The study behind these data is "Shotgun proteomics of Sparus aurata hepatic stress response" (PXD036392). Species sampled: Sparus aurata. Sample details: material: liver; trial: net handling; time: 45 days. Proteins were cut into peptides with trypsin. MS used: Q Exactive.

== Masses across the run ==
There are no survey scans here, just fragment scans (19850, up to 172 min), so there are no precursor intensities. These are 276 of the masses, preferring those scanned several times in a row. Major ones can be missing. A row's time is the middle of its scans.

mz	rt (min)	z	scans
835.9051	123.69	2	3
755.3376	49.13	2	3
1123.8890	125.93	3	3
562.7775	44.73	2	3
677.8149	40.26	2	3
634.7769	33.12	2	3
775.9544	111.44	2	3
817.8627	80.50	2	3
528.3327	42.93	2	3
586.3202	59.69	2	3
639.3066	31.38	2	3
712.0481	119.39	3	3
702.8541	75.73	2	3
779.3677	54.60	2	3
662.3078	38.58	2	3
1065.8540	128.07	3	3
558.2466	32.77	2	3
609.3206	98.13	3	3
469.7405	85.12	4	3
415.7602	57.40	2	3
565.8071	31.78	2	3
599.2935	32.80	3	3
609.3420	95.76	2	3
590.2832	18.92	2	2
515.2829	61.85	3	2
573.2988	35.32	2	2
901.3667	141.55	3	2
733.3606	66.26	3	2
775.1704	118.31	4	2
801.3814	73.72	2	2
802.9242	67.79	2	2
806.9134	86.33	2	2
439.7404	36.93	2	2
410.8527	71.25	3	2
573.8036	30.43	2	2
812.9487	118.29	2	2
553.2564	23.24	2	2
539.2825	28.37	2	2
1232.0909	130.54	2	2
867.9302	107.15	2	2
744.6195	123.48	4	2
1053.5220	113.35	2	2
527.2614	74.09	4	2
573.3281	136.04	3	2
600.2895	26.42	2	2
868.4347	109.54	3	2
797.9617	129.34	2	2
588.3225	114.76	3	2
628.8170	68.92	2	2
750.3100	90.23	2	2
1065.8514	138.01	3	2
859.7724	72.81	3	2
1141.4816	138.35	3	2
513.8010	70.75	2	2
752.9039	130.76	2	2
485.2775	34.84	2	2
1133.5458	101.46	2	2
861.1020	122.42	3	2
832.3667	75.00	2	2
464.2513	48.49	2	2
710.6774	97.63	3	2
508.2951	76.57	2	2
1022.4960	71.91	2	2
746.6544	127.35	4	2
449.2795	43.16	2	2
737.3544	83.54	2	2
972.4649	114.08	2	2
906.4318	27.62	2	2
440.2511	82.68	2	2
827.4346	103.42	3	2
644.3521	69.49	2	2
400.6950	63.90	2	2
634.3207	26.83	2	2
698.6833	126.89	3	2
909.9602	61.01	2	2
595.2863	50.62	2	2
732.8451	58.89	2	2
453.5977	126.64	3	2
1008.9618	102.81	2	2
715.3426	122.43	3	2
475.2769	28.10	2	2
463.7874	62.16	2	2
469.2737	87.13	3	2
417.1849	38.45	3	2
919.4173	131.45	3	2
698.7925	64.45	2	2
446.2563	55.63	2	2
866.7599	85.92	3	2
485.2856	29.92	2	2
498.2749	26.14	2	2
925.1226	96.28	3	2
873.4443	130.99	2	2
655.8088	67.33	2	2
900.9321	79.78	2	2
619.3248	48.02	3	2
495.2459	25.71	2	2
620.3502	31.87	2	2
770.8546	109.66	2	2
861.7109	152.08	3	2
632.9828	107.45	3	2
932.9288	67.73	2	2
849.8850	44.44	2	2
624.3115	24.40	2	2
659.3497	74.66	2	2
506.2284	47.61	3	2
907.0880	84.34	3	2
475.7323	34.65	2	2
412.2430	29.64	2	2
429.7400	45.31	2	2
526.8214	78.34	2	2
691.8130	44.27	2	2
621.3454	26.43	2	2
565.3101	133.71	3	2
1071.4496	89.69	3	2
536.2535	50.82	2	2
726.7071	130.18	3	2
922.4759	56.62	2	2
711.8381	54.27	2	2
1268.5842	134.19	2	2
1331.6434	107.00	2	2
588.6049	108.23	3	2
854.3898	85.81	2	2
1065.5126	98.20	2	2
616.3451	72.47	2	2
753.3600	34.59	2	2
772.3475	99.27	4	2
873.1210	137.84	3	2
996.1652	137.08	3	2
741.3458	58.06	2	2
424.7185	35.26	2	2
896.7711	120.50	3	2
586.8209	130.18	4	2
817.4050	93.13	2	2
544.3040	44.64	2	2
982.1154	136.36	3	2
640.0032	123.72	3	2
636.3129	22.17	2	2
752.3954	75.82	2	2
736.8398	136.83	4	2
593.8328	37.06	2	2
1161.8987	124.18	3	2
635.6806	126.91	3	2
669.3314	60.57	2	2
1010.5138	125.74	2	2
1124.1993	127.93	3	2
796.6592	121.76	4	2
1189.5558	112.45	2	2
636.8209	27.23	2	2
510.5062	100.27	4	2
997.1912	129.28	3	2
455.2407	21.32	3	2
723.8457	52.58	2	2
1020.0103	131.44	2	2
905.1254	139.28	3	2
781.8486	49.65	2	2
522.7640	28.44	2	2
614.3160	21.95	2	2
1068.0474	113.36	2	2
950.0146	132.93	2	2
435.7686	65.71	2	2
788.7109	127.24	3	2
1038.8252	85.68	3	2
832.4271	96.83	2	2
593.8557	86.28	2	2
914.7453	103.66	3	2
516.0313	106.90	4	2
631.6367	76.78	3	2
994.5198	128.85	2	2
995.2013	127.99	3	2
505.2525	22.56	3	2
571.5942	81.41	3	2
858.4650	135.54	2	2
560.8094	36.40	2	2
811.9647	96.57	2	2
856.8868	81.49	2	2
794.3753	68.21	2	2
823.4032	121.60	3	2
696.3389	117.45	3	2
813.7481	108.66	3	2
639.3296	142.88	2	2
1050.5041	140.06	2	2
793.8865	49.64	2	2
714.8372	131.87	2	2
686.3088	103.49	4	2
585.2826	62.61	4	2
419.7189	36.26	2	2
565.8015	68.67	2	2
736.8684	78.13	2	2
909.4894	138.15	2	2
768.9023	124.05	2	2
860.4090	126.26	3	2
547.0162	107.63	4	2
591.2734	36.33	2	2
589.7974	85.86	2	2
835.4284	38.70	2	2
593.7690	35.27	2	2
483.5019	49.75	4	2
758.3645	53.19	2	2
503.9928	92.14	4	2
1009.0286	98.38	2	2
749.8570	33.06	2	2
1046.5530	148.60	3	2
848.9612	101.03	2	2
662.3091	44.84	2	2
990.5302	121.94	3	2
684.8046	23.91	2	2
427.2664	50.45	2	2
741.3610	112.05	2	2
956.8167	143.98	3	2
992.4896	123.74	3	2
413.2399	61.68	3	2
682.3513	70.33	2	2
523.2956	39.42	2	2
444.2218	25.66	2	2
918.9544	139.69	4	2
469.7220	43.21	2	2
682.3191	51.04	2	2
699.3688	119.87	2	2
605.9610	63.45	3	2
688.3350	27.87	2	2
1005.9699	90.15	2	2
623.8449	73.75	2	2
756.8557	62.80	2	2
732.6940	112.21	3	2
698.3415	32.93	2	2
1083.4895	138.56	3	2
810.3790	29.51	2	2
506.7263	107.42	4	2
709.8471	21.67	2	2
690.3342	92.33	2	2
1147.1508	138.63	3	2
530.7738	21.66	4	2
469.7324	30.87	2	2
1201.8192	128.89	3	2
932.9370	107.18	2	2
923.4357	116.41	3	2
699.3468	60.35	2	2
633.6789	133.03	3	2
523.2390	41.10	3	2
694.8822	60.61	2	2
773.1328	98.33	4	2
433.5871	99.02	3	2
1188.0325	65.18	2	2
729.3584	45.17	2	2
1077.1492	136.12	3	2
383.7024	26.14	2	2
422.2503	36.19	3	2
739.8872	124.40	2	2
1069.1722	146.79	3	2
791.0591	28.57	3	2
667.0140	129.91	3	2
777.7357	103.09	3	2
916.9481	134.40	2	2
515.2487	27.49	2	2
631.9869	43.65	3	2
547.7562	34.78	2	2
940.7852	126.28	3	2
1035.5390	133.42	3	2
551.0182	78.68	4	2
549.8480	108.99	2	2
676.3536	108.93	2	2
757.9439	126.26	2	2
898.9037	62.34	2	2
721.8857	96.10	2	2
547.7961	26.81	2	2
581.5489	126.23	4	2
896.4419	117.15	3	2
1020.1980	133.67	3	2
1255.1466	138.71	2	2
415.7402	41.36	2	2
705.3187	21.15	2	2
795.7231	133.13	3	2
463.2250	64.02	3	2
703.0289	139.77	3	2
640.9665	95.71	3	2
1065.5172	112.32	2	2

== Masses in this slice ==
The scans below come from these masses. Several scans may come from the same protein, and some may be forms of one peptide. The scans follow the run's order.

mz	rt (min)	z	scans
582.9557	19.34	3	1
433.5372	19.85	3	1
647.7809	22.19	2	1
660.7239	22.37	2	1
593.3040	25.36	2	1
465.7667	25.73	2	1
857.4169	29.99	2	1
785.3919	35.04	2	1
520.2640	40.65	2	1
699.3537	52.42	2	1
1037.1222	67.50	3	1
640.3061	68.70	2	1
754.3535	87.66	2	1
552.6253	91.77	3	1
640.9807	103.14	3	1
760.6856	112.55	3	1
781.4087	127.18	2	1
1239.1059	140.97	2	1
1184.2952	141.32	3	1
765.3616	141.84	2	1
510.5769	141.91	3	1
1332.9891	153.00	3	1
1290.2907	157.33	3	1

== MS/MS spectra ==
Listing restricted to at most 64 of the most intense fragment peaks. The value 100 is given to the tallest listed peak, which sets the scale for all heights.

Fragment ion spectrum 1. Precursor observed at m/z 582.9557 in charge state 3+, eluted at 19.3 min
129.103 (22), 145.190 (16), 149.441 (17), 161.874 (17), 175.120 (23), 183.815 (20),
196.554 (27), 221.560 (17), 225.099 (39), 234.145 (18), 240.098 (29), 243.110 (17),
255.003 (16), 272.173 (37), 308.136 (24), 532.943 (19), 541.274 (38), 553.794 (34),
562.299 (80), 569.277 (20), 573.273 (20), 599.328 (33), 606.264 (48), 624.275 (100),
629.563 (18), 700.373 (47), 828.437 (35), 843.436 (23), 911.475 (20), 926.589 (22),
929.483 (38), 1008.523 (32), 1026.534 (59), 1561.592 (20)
Interpretation: HSTPSNPPTQTAQQPR, probability 0.99
From: UV excision repair protein RAD23 (rad23ab, A0A671Y179)
Assigned peaks: 175.120: y1, 225.099: b2, 272.173: y2, 308.136: b3-H2O, 562.299: y10++, 599.328: y5, 606.264: b6-H2O, 624.275: b6, 700.373: y6, 828.437: y7, 911.475: y8-H2O, 929.483: y8, 1008.523: y9-H2O, 1026.534: y9

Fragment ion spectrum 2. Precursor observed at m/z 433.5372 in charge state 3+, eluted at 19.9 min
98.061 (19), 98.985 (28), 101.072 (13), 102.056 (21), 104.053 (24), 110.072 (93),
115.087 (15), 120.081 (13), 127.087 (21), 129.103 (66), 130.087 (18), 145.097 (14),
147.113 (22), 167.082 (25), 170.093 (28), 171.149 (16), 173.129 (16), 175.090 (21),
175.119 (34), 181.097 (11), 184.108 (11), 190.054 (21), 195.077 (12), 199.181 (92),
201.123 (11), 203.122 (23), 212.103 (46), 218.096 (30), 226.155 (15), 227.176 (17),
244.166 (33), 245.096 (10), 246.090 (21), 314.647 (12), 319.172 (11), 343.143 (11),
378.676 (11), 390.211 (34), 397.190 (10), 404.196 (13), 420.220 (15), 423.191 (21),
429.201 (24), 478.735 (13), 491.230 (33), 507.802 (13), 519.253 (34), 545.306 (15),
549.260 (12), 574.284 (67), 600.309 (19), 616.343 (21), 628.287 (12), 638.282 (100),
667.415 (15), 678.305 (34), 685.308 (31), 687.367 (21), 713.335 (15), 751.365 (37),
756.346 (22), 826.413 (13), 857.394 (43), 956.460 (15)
Interpretation: PNMVTAGHSC(+57.02)PK, probability 0.99
From: Fructose-bisphosphate aldolase (ALDOA, A0A671VEZ0)
Assigned peaks: 104.053: M immonium, 110.072: H immonium, 129.103: y1-H2O, 130.087: y1-NH3, 147.113: y1, 184.108: a2, 195.077: b2-NH3, 212.103: b2, 226.155: y2-H2O, 244.166: y2, 314.647: y5++, 343.143: b3, 378.676: y7++, 404.196: y3, 429.201: y8++, 478.735: y9++, 491.230: y4, 628.287: y5, 685.308: y6, 756.346: y7, 857.394: y8, 956.460: y9

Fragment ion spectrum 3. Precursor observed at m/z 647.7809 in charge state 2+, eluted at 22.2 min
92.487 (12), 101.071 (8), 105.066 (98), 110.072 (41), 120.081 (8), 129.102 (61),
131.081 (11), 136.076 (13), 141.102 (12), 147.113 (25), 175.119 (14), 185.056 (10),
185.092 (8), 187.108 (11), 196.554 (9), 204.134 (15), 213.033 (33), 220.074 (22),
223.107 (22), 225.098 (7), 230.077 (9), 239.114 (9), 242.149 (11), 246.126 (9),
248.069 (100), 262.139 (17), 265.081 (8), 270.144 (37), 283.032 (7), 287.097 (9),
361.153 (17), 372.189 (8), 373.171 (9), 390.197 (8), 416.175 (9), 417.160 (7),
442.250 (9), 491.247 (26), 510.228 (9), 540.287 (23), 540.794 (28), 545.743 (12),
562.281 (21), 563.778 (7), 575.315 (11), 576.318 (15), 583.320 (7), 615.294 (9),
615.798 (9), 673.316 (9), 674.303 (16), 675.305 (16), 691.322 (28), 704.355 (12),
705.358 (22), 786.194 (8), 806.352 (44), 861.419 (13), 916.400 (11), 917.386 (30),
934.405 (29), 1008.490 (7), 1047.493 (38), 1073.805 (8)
Interpretation: SC(+57.02)LQDEATQDK, probability 0.99
From: alpha-1,2-Mannosidase (MAN1C1, A0A671WNB0)
Assigned peaks: 101.071: Q immonium, 129.102: y1-H2O, 147.113: y1, 220.074: a2, 248.069: b2, 262.139: y2, 361.153: b3, 372.189: y3-H2O, 373.171: y3-NH3, 390.197: y3, 416.175: int(ATQD), 417.160: int(DEAT), 491.247: y4, 562.281: y5, 673.316: y6-H2O, 674.303: y6-NH3, 691.322: y6, 806.352: y7, 916.400: y8-H2O, 917.386: y8-NH3, 934.405: y8, 1047.493: y9

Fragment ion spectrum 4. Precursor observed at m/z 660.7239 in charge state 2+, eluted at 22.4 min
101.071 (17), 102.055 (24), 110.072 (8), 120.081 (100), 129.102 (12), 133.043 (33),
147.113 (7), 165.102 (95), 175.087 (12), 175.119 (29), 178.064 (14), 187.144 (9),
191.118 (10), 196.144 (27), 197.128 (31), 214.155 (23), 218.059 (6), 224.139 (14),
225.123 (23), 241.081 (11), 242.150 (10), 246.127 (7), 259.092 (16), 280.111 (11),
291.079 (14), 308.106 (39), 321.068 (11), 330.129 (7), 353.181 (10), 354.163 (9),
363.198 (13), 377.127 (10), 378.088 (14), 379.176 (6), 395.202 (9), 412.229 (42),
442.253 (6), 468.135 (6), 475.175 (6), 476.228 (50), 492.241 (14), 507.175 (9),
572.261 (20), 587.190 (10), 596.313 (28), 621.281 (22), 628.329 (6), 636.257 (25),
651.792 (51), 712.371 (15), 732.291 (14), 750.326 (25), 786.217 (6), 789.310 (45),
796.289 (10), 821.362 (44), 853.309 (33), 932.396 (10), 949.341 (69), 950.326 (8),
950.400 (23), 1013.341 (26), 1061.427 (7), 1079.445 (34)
Interpretation: FC(+57.02)C(+57.02)GC(+57.02)C(+57.02)PGM(+15.99)R, probability 0.99
From: Hepcidin (hamp, B2RFG6)
Assigned peaks: 120.081: F immonium, 133.043: C(cam) immonium, 175.119: y1, 280.111: a2, 308.106: b2, 378.088: int(C(+57.02)C(+57.02)G), 379.176: y3, 412.229: y4-CH4SO, 468.135: b3, 475.175: y8-CH4SO++, 476.228: y4, 507.175: y8++, 572.261: y5-CH4SO, 587.190: y9++, 636.257: y5, 732.291: y6-CH4SO, 789.310: y7-CH4SO, 796.289: y6, 853.309: y7, 949.341: y8-CH4SO, 1013.341: y8

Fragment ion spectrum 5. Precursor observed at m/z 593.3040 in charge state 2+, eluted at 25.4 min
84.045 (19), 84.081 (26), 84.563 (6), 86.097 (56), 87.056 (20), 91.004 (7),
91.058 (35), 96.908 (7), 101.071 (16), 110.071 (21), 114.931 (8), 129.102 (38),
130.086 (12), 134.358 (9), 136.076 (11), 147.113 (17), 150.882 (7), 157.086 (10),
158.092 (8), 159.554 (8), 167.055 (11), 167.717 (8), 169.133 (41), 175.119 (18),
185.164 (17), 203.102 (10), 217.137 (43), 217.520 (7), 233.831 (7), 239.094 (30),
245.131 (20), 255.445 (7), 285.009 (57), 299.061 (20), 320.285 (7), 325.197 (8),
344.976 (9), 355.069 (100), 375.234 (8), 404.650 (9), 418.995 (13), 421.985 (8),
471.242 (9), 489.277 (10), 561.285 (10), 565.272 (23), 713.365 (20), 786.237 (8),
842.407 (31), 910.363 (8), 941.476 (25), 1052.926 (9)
Interpretation: LMVESHNSLR, probability 0.99
From: Galactokinase (galk1, A0A671VEI1)
Assigned peaks: 84.045: E-H2O immonium, 86.097: L/I immonium, 87.056: N immonium, 110.071: H immonium, 158.092: y1-NH3, 175.119: y1, 217.137: a2, 245.131: b2, 375.234: y3, 471.242: y8++, 489.277: y4, 713.365: y6, 842.407: y7, 941.476: y8

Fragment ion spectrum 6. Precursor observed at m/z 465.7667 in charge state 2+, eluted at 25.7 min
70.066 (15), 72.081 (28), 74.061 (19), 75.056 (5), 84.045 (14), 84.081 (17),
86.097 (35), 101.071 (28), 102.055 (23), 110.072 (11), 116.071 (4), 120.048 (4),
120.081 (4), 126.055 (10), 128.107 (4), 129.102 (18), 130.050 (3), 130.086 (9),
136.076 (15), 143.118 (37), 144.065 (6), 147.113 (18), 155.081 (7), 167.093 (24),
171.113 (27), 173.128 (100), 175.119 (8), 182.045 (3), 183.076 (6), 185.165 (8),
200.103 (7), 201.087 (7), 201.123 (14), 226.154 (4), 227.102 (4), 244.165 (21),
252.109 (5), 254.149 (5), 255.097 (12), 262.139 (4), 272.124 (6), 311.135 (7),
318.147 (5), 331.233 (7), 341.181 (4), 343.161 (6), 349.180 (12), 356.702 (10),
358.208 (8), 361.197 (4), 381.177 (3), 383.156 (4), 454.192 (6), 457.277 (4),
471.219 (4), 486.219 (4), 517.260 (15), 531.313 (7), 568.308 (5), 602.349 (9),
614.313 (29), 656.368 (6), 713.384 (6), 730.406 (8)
Interpretation: TVQAAEALK, probability 0.99
From: Galactokinase (galk1, A0A671VEI1)
Assigned peaks: 72.081: V immonium, 74.061: a1, 84.045: E-H2O immonium, 84.081: K-NH3 immonium, 86.097: L/I immonium, 101.071: Q immonium, 102.055: E immonium, 129.102: y1-H2O, 130.086: y1-NH3, 147.113: y1, 173.128: a2, 201.123: b2, 272.124: int(AAE), 331.233: y3, 343.161: int(AAEA), 356.702: y7-H2O++, 531.313: y5, 602.349: y6, 713.384: y7-NH3, 730.406: y7

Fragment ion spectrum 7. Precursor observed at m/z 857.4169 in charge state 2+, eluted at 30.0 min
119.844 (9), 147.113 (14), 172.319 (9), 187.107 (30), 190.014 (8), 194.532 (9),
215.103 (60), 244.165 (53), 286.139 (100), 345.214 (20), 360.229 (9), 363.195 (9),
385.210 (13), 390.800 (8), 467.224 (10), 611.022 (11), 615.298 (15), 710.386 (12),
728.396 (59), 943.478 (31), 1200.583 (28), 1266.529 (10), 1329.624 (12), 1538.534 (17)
Interpretation: DVAVEEQSQPSQATPK, probability 0.99
From: Calpastatin (cast, A0A671UB59)
Assigned peaks: 147.113: y1, 187.107: a2, 215.103: b2, 244.165: y2, 286.139: b3, 345.214: y3, 385.210: b4, 710.386: y7-H2O, 728.396: y7, 943.478: y9, 1200.583: y11, 1329.624: y12

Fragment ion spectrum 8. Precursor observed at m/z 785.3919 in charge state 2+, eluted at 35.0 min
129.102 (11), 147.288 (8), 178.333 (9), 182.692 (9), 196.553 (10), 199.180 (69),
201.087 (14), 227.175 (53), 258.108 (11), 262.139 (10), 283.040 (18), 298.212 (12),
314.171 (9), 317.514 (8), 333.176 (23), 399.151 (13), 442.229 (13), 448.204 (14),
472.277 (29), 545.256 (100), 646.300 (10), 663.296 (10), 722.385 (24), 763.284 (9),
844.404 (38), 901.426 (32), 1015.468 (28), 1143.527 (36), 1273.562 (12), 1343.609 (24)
Interpretation: IIAEGANGPTTPDADK, probability 0.99
From: glutamate dehydrogenase [NAD(P)(+)] (GLUD2, A0A671YX47)
Assigned peaks: 129.102: y1-H2O, 199.180: a2, 201.087: int(AE), 227.175: b2, 258.108: int(AEG), 262.139: y2, 298.212: b3, 314.171: int(IAE), 333.176: y3, 399.151: int(PDAD), 448.204: y4, 545.256: y5, 646.300: y6, 663.296: y14-H2O++, 844.404: y8, 901.426: y9, 1015.468: y10, 1143.527: y12, 1343.609: y14

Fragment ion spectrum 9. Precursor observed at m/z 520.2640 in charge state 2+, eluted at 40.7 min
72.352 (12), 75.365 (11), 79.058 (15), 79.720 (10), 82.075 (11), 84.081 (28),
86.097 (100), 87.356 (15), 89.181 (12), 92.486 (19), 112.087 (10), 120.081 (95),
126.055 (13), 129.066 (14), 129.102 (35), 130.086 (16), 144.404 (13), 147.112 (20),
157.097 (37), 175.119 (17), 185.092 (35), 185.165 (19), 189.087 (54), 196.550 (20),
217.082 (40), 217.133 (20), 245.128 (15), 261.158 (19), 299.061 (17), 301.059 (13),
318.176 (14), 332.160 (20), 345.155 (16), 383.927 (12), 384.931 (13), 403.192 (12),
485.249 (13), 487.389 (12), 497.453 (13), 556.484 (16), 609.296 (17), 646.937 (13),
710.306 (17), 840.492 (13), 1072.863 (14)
Interpretation: SPFVGYAGNK, probability 0.99
From: long-chain-fatty-acid--CoA ligase (zgc:101540, A0A671VW23)
Assigned peaks: 84.081: K-NH3 immonium, 120.081: F immonium, 129.102: y1-H2O, 130.086: y1-NH3, 147.112: y1, 157.097: a2, 185.092: b2, 261.158: y2, 318.176: y3, 332.160: b3, 609.296: y6

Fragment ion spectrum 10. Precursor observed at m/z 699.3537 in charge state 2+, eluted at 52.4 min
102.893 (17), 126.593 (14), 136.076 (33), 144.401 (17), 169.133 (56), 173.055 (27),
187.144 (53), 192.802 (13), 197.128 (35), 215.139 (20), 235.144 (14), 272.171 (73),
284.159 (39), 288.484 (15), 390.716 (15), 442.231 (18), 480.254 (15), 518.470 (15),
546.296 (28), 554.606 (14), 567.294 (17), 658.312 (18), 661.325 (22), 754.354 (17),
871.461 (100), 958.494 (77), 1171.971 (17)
Interpretation: DGAPVSPIDTAGAAR, probability 0.90
From: Peroxisomal membrane protein 2 (PXMP2, A0A671XCY6)
Assigned peaks: 173.055: b2, 284.159: int(PVS), 546.296: y6, 661.325: y7, 871.461: y9, 958.494: y10

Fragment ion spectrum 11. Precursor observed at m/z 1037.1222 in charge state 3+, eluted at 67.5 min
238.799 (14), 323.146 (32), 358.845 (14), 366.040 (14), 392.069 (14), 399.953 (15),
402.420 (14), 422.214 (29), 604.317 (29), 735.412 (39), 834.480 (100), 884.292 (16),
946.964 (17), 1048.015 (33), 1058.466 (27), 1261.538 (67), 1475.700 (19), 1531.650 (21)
Interpretation: no confident match

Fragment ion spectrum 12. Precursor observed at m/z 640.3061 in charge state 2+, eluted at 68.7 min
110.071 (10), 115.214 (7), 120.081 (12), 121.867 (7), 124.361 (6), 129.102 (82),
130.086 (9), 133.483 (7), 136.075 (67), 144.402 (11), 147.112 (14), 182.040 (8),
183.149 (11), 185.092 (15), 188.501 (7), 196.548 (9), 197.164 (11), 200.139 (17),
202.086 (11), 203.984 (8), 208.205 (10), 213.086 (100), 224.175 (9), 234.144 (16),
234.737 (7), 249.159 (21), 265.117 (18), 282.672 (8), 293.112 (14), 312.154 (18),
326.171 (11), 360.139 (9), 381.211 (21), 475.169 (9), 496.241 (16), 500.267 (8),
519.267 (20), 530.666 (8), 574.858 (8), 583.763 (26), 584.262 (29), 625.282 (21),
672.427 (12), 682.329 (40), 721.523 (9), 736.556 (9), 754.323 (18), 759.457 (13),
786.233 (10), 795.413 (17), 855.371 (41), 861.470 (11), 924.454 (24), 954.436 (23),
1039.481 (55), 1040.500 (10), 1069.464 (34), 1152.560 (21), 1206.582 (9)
Interpretation: LPDVTEEDFSK, probability 0.99
From: Ketohexokinase (KHK, A0A671UQB6)
Assigned peaks: 120.081: F immonium, 129.102: y1-H2O, 130.086: y1-NH3, 147.112: y1, 183.149: a2, 234.144: y2, 312.154: int(PDV), 326.171: b3, 360.139: int(TEE), 381.211: y3, 475.169: int(TEED), 496.241: y4, 583.763: y10++, 584.262: y10++ isotope, 625.282: y5, 754.323: y6, 855.371: y7, 954.436: y8, 1069.464: y9

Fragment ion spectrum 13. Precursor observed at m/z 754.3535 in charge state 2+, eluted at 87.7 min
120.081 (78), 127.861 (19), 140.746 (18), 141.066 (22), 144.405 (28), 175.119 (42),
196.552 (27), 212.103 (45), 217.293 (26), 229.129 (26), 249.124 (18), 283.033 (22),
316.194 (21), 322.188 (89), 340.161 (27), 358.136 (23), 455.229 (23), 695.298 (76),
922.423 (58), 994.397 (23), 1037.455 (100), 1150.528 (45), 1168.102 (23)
Interpretation: AGTQIDNIEEDFR, probability 0.99
From: Actinin alpha 4 (ACTN4, A0A671WKF9)
Assigned peaks: 120.081: F immonium, 175.119: y1, 212.103: b3-H2O, 322.188: y2, 340.161: b4-H2O, 695.298: y5, 922.423: y7, 1037.455: y8, 1150.528: y9

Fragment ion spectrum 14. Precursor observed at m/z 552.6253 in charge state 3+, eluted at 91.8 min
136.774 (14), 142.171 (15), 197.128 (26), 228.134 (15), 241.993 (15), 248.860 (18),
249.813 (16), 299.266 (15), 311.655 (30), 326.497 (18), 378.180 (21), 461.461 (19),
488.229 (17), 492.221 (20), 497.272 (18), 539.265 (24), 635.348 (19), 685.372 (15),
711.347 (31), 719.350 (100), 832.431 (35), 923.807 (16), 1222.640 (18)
Interpretation: PVMPNTALIGGINC(+57.02)AK, probability 0.90
From: UDP-glucuronosyltransferase (UGT1A1, A0A671XNX3)
Assigned peaks: 197.128: b2, 228.134: int(IN), 378.180: y3, 492.221: y4, 497.272: int(PNTAL), 539.265: b5, 711.347: b7, 719.350: y7, 832.431: y8

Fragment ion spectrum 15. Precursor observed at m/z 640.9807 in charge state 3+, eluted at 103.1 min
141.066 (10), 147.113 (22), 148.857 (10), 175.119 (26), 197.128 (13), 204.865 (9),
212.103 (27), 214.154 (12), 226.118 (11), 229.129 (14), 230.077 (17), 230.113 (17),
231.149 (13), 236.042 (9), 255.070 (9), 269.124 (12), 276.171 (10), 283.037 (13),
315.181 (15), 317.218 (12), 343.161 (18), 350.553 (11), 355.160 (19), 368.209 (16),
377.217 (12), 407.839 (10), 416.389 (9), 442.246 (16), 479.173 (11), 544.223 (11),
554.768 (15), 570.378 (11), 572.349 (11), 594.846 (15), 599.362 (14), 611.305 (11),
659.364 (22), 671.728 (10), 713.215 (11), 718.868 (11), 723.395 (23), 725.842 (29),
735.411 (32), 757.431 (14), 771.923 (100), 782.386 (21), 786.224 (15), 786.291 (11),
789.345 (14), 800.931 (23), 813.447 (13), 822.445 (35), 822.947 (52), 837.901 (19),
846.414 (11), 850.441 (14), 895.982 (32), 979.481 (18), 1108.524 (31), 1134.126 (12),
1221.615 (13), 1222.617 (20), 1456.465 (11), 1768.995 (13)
Interpretation: AGTQIDNIEEDFRDGLK, probability 0.99
From: Actinin alpha 4 (ACTN4, A0A671WKF9)
Assigned peaks: 147.113: y1, 212.103: b3-H2O, 230.113: b3, 317.218: y3, 343.161: int(IDN), 368.209: y6++, 554.768: y9++, 611.305: y10++, 725.842: y12++, 735.411: y6, 782.386: y13++, 837.901: y14-NH3++, 846.414: y14++, 850.441: y7, 979.481: y8, 1108.524: y9, 1221.615: y10

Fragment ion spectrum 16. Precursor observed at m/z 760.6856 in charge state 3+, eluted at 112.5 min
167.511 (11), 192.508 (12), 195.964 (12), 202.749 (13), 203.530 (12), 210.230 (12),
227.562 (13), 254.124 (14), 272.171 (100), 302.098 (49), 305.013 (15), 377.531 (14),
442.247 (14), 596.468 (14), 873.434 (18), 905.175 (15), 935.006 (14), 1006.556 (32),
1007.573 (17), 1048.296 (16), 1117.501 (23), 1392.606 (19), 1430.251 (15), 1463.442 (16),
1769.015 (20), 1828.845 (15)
Interpretation: DEPRPLYMDFQATTPMDPR, probability 0.60; none of these, probability 0.40
From: Cysteine desulfurase (NFS1, A0A671Y3N0), if the peptide is right
Assigned peaks: 272.171: y2, 1117.501: b9, 1392.606: b11

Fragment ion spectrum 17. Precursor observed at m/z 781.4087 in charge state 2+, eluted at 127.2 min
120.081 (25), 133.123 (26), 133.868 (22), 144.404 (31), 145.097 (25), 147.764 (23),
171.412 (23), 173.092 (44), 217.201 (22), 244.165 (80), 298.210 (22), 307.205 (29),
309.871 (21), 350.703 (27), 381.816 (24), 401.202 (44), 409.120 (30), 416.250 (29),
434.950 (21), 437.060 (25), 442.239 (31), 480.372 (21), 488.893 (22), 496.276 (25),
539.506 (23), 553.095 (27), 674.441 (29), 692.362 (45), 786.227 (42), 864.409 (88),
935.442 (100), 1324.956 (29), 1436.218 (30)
Interpretation: TALDLLAGDFETAPK, probability 0.99
From: Calpastatin (cast, A0A671UB59)
Assigned peaks: 120.081: F immonium, 145.097: a2, 173.092: b2, 244.165: y2, 298.210: int(LLA), 401.202: b4, 416.250: y4, 496.276: b5-H2O, 692.362: y6, 864.409: y8, 935.442: y9

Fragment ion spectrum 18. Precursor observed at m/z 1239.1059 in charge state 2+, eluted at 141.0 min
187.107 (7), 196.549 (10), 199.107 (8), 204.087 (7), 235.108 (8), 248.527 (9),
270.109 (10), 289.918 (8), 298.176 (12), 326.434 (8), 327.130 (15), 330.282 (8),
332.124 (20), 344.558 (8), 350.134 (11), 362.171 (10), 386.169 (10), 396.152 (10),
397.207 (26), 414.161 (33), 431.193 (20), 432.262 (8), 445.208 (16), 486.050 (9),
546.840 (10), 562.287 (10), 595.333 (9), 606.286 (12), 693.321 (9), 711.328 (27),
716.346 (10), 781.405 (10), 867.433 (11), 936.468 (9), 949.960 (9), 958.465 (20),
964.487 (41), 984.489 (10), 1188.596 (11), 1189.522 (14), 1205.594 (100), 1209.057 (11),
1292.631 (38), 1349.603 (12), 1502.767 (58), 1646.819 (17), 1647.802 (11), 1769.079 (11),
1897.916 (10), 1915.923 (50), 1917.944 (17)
Interpretation: VDFSLPGDGSPLSPGSPSWANYVK, probability 0.90
From: Galactokinase (galk1, A0A671VEI1)
Assigned peaks: 187.107: a2, 235.108: int(FS), 270.109: int(PGD), 298.176: int(SLP), 327.130: int(PGDG), 332.124: int(DFS-H2O), 350.134: int(DFS), 362.171: b3, 414.161: int(PGDGS), 431.193: b4-H2O, 562.287: b5, 867.433: y7, 949.960: y19-NH3++, 958.465: y19++, 964.487: y8, 1205.594: y11, 1292.631: y12, 1502.767: y14, 1646.819: y16, 1897.916: y19-H2O, 1915.923: y19

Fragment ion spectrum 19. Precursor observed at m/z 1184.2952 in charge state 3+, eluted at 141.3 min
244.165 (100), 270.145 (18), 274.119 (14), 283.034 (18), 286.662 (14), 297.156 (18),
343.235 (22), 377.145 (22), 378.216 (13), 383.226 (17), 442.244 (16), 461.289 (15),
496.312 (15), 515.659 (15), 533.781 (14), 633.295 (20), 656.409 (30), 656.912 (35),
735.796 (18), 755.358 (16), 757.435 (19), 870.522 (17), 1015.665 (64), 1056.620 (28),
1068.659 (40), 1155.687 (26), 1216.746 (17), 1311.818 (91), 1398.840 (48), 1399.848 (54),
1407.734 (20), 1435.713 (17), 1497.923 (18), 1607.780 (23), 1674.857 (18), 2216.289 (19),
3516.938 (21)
Interpretation: EIPATLIHEDDLC(+57.02)VAFNDVSPQAPIHILVVPK, probability 0.60; none of these, probability 0.40
From: Histidine triad nucleotide binding protein 1 (hint1, A0A671YHM7), if the peptide is right
Assigned peaks: 244.165: y2, 270.145: int(PAT), 297.156: int(PQA), 343.235: y3, 377.145: int(FND), 383.226: int(IPAT), 461.289: int(PIHI), 496.312: int(PATLI), 656.409: y12++, 656.912: y12++ isotope, 1015.665: y9, 1311.818: y12, 1398.840: y13, 1399.848: y13 isotope, 1497.923: y14

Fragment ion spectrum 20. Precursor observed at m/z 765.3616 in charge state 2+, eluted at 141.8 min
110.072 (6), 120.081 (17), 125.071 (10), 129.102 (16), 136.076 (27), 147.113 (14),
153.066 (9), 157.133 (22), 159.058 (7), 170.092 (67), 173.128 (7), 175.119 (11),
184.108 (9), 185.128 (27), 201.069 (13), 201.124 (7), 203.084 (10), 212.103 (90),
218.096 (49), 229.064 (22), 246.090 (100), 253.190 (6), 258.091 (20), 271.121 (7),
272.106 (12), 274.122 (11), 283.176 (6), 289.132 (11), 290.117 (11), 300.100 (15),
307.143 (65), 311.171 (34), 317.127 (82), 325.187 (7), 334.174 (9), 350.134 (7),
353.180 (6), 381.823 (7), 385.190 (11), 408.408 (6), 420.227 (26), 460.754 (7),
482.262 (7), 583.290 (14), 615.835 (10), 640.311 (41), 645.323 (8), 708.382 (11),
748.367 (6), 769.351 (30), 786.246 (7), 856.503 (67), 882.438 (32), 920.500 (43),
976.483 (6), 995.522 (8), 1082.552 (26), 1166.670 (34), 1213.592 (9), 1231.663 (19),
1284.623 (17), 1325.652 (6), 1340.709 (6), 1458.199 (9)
Interpretation: NMAMSLLEGYLC(+57.02)K, probability 0.99
From: UDP-glucuronosyltransferase (UGT1A1, A0A671XNX3)
Assigned peaks: 129.102: y1-H2O, 136.076: Y immonium, 147.113: y1, 173.128: int(SL-CO), 201.124: int(SL), 203.084: int(MA), 218.096: a2, 229.064: b2-NH3, 246.090: b2, 274.122: int(LC(+57.02)), 289.132: a3, 290.117: y2-NH3, 300.100: b3-NH3, 307.143: y2, 317.127: b3, 334.174: int(GYL), 350.134: int(EGY), 420.227: y3, 583.290: y4, 640.311: y5, 769.351: y6, 882.438: y7, 995.522: y8, 1082.552: y9, 1213.592: y10, 1284.623: y11

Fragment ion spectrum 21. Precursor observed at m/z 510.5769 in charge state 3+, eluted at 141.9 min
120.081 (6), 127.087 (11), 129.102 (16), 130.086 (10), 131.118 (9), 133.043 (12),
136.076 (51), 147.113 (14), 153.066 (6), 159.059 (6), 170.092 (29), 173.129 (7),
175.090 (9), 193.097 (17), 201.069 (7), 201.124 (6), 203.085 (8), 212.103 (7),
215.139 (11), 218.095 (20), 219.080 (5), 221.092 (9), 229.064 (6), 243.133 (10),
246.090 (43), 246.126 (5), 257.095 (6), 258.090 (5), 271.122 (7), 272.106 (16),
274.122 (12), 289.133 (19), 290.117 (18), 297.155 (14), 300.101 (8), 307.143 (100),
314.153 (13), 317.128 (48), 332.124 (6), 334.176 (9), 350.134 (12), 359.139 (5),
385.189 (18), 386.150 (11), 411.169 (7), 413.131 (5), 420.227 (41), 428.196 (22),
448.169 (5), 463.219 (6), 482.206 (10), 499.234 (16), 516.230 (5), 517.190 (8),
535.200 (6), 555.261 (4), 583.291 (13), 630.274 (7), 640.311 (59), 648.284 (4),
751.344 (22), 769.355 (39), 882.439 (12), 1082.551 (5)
The same neutral mass as scan 20, at another charge and at about the same time. Recurring here: that scan's y1, y2, y3, y4, y5, y6, y7 and y9.
Interpretation: NMAMSLLEGYLC(+57.02)K, probability 0.99
From: UDP-glucuronosyltransferase (UGT1A1, A0A671XNX3)
Assigned peaks: 129.102: y1-H2O, 130.086: y1-NH3, 133.043: C(cam) immonium, 136.076: Y immonium, 147.113: y1, 173.129: int(SL-CO), 175.090: int(MA-CO), 193.097: int(GY-CO), 201.069: int(MS-H2O), 201.124: int(SL), 203.085: int(MA), 215.139: int(LE-CO), 218.095: a2, 219.080: int(MS), 221.092: int(GY), 229.064: b2-NH3, 243.133: int(LE), 246.090: b2, 246.126: int(LC(+57.02)-CO), 274.122: int(LC(+57.02)), 289.133: a3, 290.117: y2-NH3, 300.101: b3-NH3, 307.143: y2, 317.128: b3, 332.124: int(EGY-H2O), 334.176: int(GYL), 350.134: int(EGY), 420.227: y3, 448.169: b4, 463.219: int(LEGY), 517.190: b5-H2O, 535.200: b5, 583.291: y4, 630.274: b6-H2O, 640.311: y5, 648.284: b6, 751.344: y6-H2O, 769.355: y6, 882.439: y7, 1082.551: y9

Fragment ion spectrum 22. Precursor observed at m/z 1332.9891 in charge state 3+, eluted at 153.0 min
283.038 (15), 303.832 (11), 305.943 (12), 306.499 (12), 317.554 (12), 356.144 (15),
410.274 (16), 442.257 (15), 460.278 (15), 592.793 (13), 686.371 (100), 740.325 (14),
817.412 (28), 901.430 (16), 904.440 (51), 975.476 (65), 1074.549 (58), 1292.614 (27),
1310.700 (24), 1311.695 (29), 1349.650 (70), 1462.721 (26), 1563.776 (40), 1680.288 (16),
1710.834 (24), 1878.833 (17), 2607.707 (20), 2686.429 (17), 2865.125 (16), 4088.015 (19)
Interpretation: KAPLPADLEEFVEGSGDDGFIVFTLGSMVASMPEEIAK, probability 0.90
From: UDP-glucuronosyltransferase (UGT1A1, A0A671XNX3)
Assigned peaks: 356.144: int(PEE), 410.274: b4, 460.278: y4, 686.371: y6, 817.412: y7, 904.440: y8, 975.476: y9, 1074.549: y10, 1292.614: y12, 1310.700: b12, 1311.695: b12 isotope, 1349.650: y13, 1462.721: y14, 1563.776: y15, 1710.834: y16

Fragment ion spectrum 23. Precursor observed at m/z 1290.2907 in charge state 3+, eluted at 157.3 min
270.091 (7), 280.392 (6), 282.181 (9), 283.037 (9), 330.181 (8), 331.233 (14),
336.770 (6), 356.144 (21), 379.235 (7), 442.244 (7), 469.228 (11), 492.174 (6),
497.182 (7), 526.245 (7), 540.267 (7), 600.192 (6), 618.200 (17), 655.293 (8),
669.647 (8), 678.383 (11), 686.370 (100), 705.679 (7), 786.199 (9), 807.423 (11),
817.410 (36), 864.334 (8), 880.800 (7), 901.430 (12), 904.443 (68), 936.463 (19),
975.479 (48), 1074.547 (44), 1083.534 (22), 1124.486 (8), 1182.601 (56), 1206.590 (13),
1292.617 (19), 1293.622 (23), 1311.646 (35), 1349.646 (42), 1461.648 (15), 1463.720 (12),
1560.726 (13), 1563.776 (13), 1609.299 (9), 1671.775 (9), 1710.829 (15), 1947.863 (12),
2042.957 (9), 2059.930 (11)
Against scan 22, this peptide measures about 128.10 Da lighter. The peaks in common include scan 22's y7, y8, y9, y10, y12, y13, y15 and y16. Shifted by that mass: that scan's b4 to 282.181 (b3 here), b12 to 1182.601 (b11 here).
Interpretation: APLPADLEEFVEGSGDDGFIVFTLGSMVASMPEEIAK, probability 0.99
From: UDP-glucuronosyltransferase (UGT1A1, A0A671XNX3)
Assigned peaks: 282.181: b3, 331.233: y3, 356.144: int(PEE), 379.235: b4, 469.228: int(PEEI), 540.267: int(PEEIA), 655.293: int(PADLEE), 678.383: b7, 686.370: y6, 807.423: b8, 817.410: y7, 904.443: y8, 936.463: b9, 975.479: y9, 1074.547: y10, 1083.534: b10, 1182.601: b11, 1292.617: y12, 1293.622: b12-H2O, 1311.646: b12, 1349.646: y13, 1563.776: y15, 1710.829: y16, 2059.930: b20

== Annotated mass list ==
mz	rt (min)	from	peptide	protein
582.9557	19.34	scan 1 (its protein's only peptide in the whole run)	HSTPSNPPTQTAQQPR	rad23ab (rests on one peptide)
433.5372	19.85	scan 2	PNMVTAGHSC(+57.02)PK	ALDOA
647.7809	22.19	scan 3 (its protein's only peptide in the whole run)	SC(+57.02)LQDEATQDK	MAN1C1 (rests on one peptide)
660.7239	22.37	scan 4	FC(+57.02)C(+57.02)GC(+57.02)C(+57.02)PGM(+15.99)R	hamp
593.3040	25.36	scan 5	LMVESHNSLR	galk1
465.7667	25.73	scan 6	TVQAAEALK	galk1
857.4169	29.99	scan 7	DVAVEEQSQPSQATPK	cast
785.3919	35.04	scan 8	IIAEGANGPTTPDADK	GLUD2
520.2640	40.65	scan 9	SPFVGYAGNK	long-chain-fatty-acid--CoA ligase (A0A671VW23)
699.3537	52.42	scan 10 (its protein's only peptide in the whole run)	DGAPVSPIDTAGAAR	PXMP2 (rests on one peptide)
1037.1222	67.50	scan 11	not assigned	-
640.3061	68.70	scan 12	LPDVTEEDFSK	KHK
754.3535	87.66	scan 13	AGTQIDNIEEDFR	ACTN4
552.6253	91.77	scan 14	PVMPNTALIGGINC(+57.02)AK	UGT1A1
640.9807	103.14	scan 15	AGTQIDNIEEDFRDGLK	ACTN4
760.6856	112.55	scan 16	DEPRPLYMDFQATTPMDPR (uncertain)	NFS1, if the peptide is right
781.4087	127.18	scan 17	TALDLLAGDFETAPK	cast
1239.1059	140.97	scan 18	VDFSLPGDGSPLSPGSPSWANYVK	galk1
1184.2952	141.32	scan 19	EIPATLIHEDDLC(+57.02)VAFNDVSPQAPIHILVVPK (uncertain)	hint1, if the peptide is right
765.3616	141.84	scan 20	NMAMSLLEGYLC(+57.02)K	UGT1A1
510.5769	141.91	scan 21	NMAMSLLEGYLC(+57.02)K	UGT1A1
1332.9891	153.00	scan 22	KAPLPADLEEFVEGSGDDGFIVFTLGSMVASMPEEIAK	UGT1A1
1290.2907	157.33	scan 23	APLPADLEEFVEGSGDDGFIVFTLGSMVASMPEEIAK	UGT1A1

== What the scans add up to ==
- Scans 5, 6 and 18: 3 peptides of Galactokinase (galk1, A0A671VEI1). These scans cover residues 88-111, 288-296 and 306-315 of its 393 residues.
- Scans 7 and 17: 2 peptides of Calpastatin (cast, A0A671UB59). These scans cover residues 19-34 and 956-970 of its 1064 residues.
- Scans 13 and 15: 2 peptides of Actinin alpha 4 (ACTN4, A0A671WKF9). These scans cover residues 35-51 of its 814 residues.
- Scans 14, 20, 21, 22 and 23: 4 peptides of UDP-glucuronosyltransferase (UGT1A1, A0A671XNX3). These scans cover residues 211-223 and 266-319 of its 528 residues.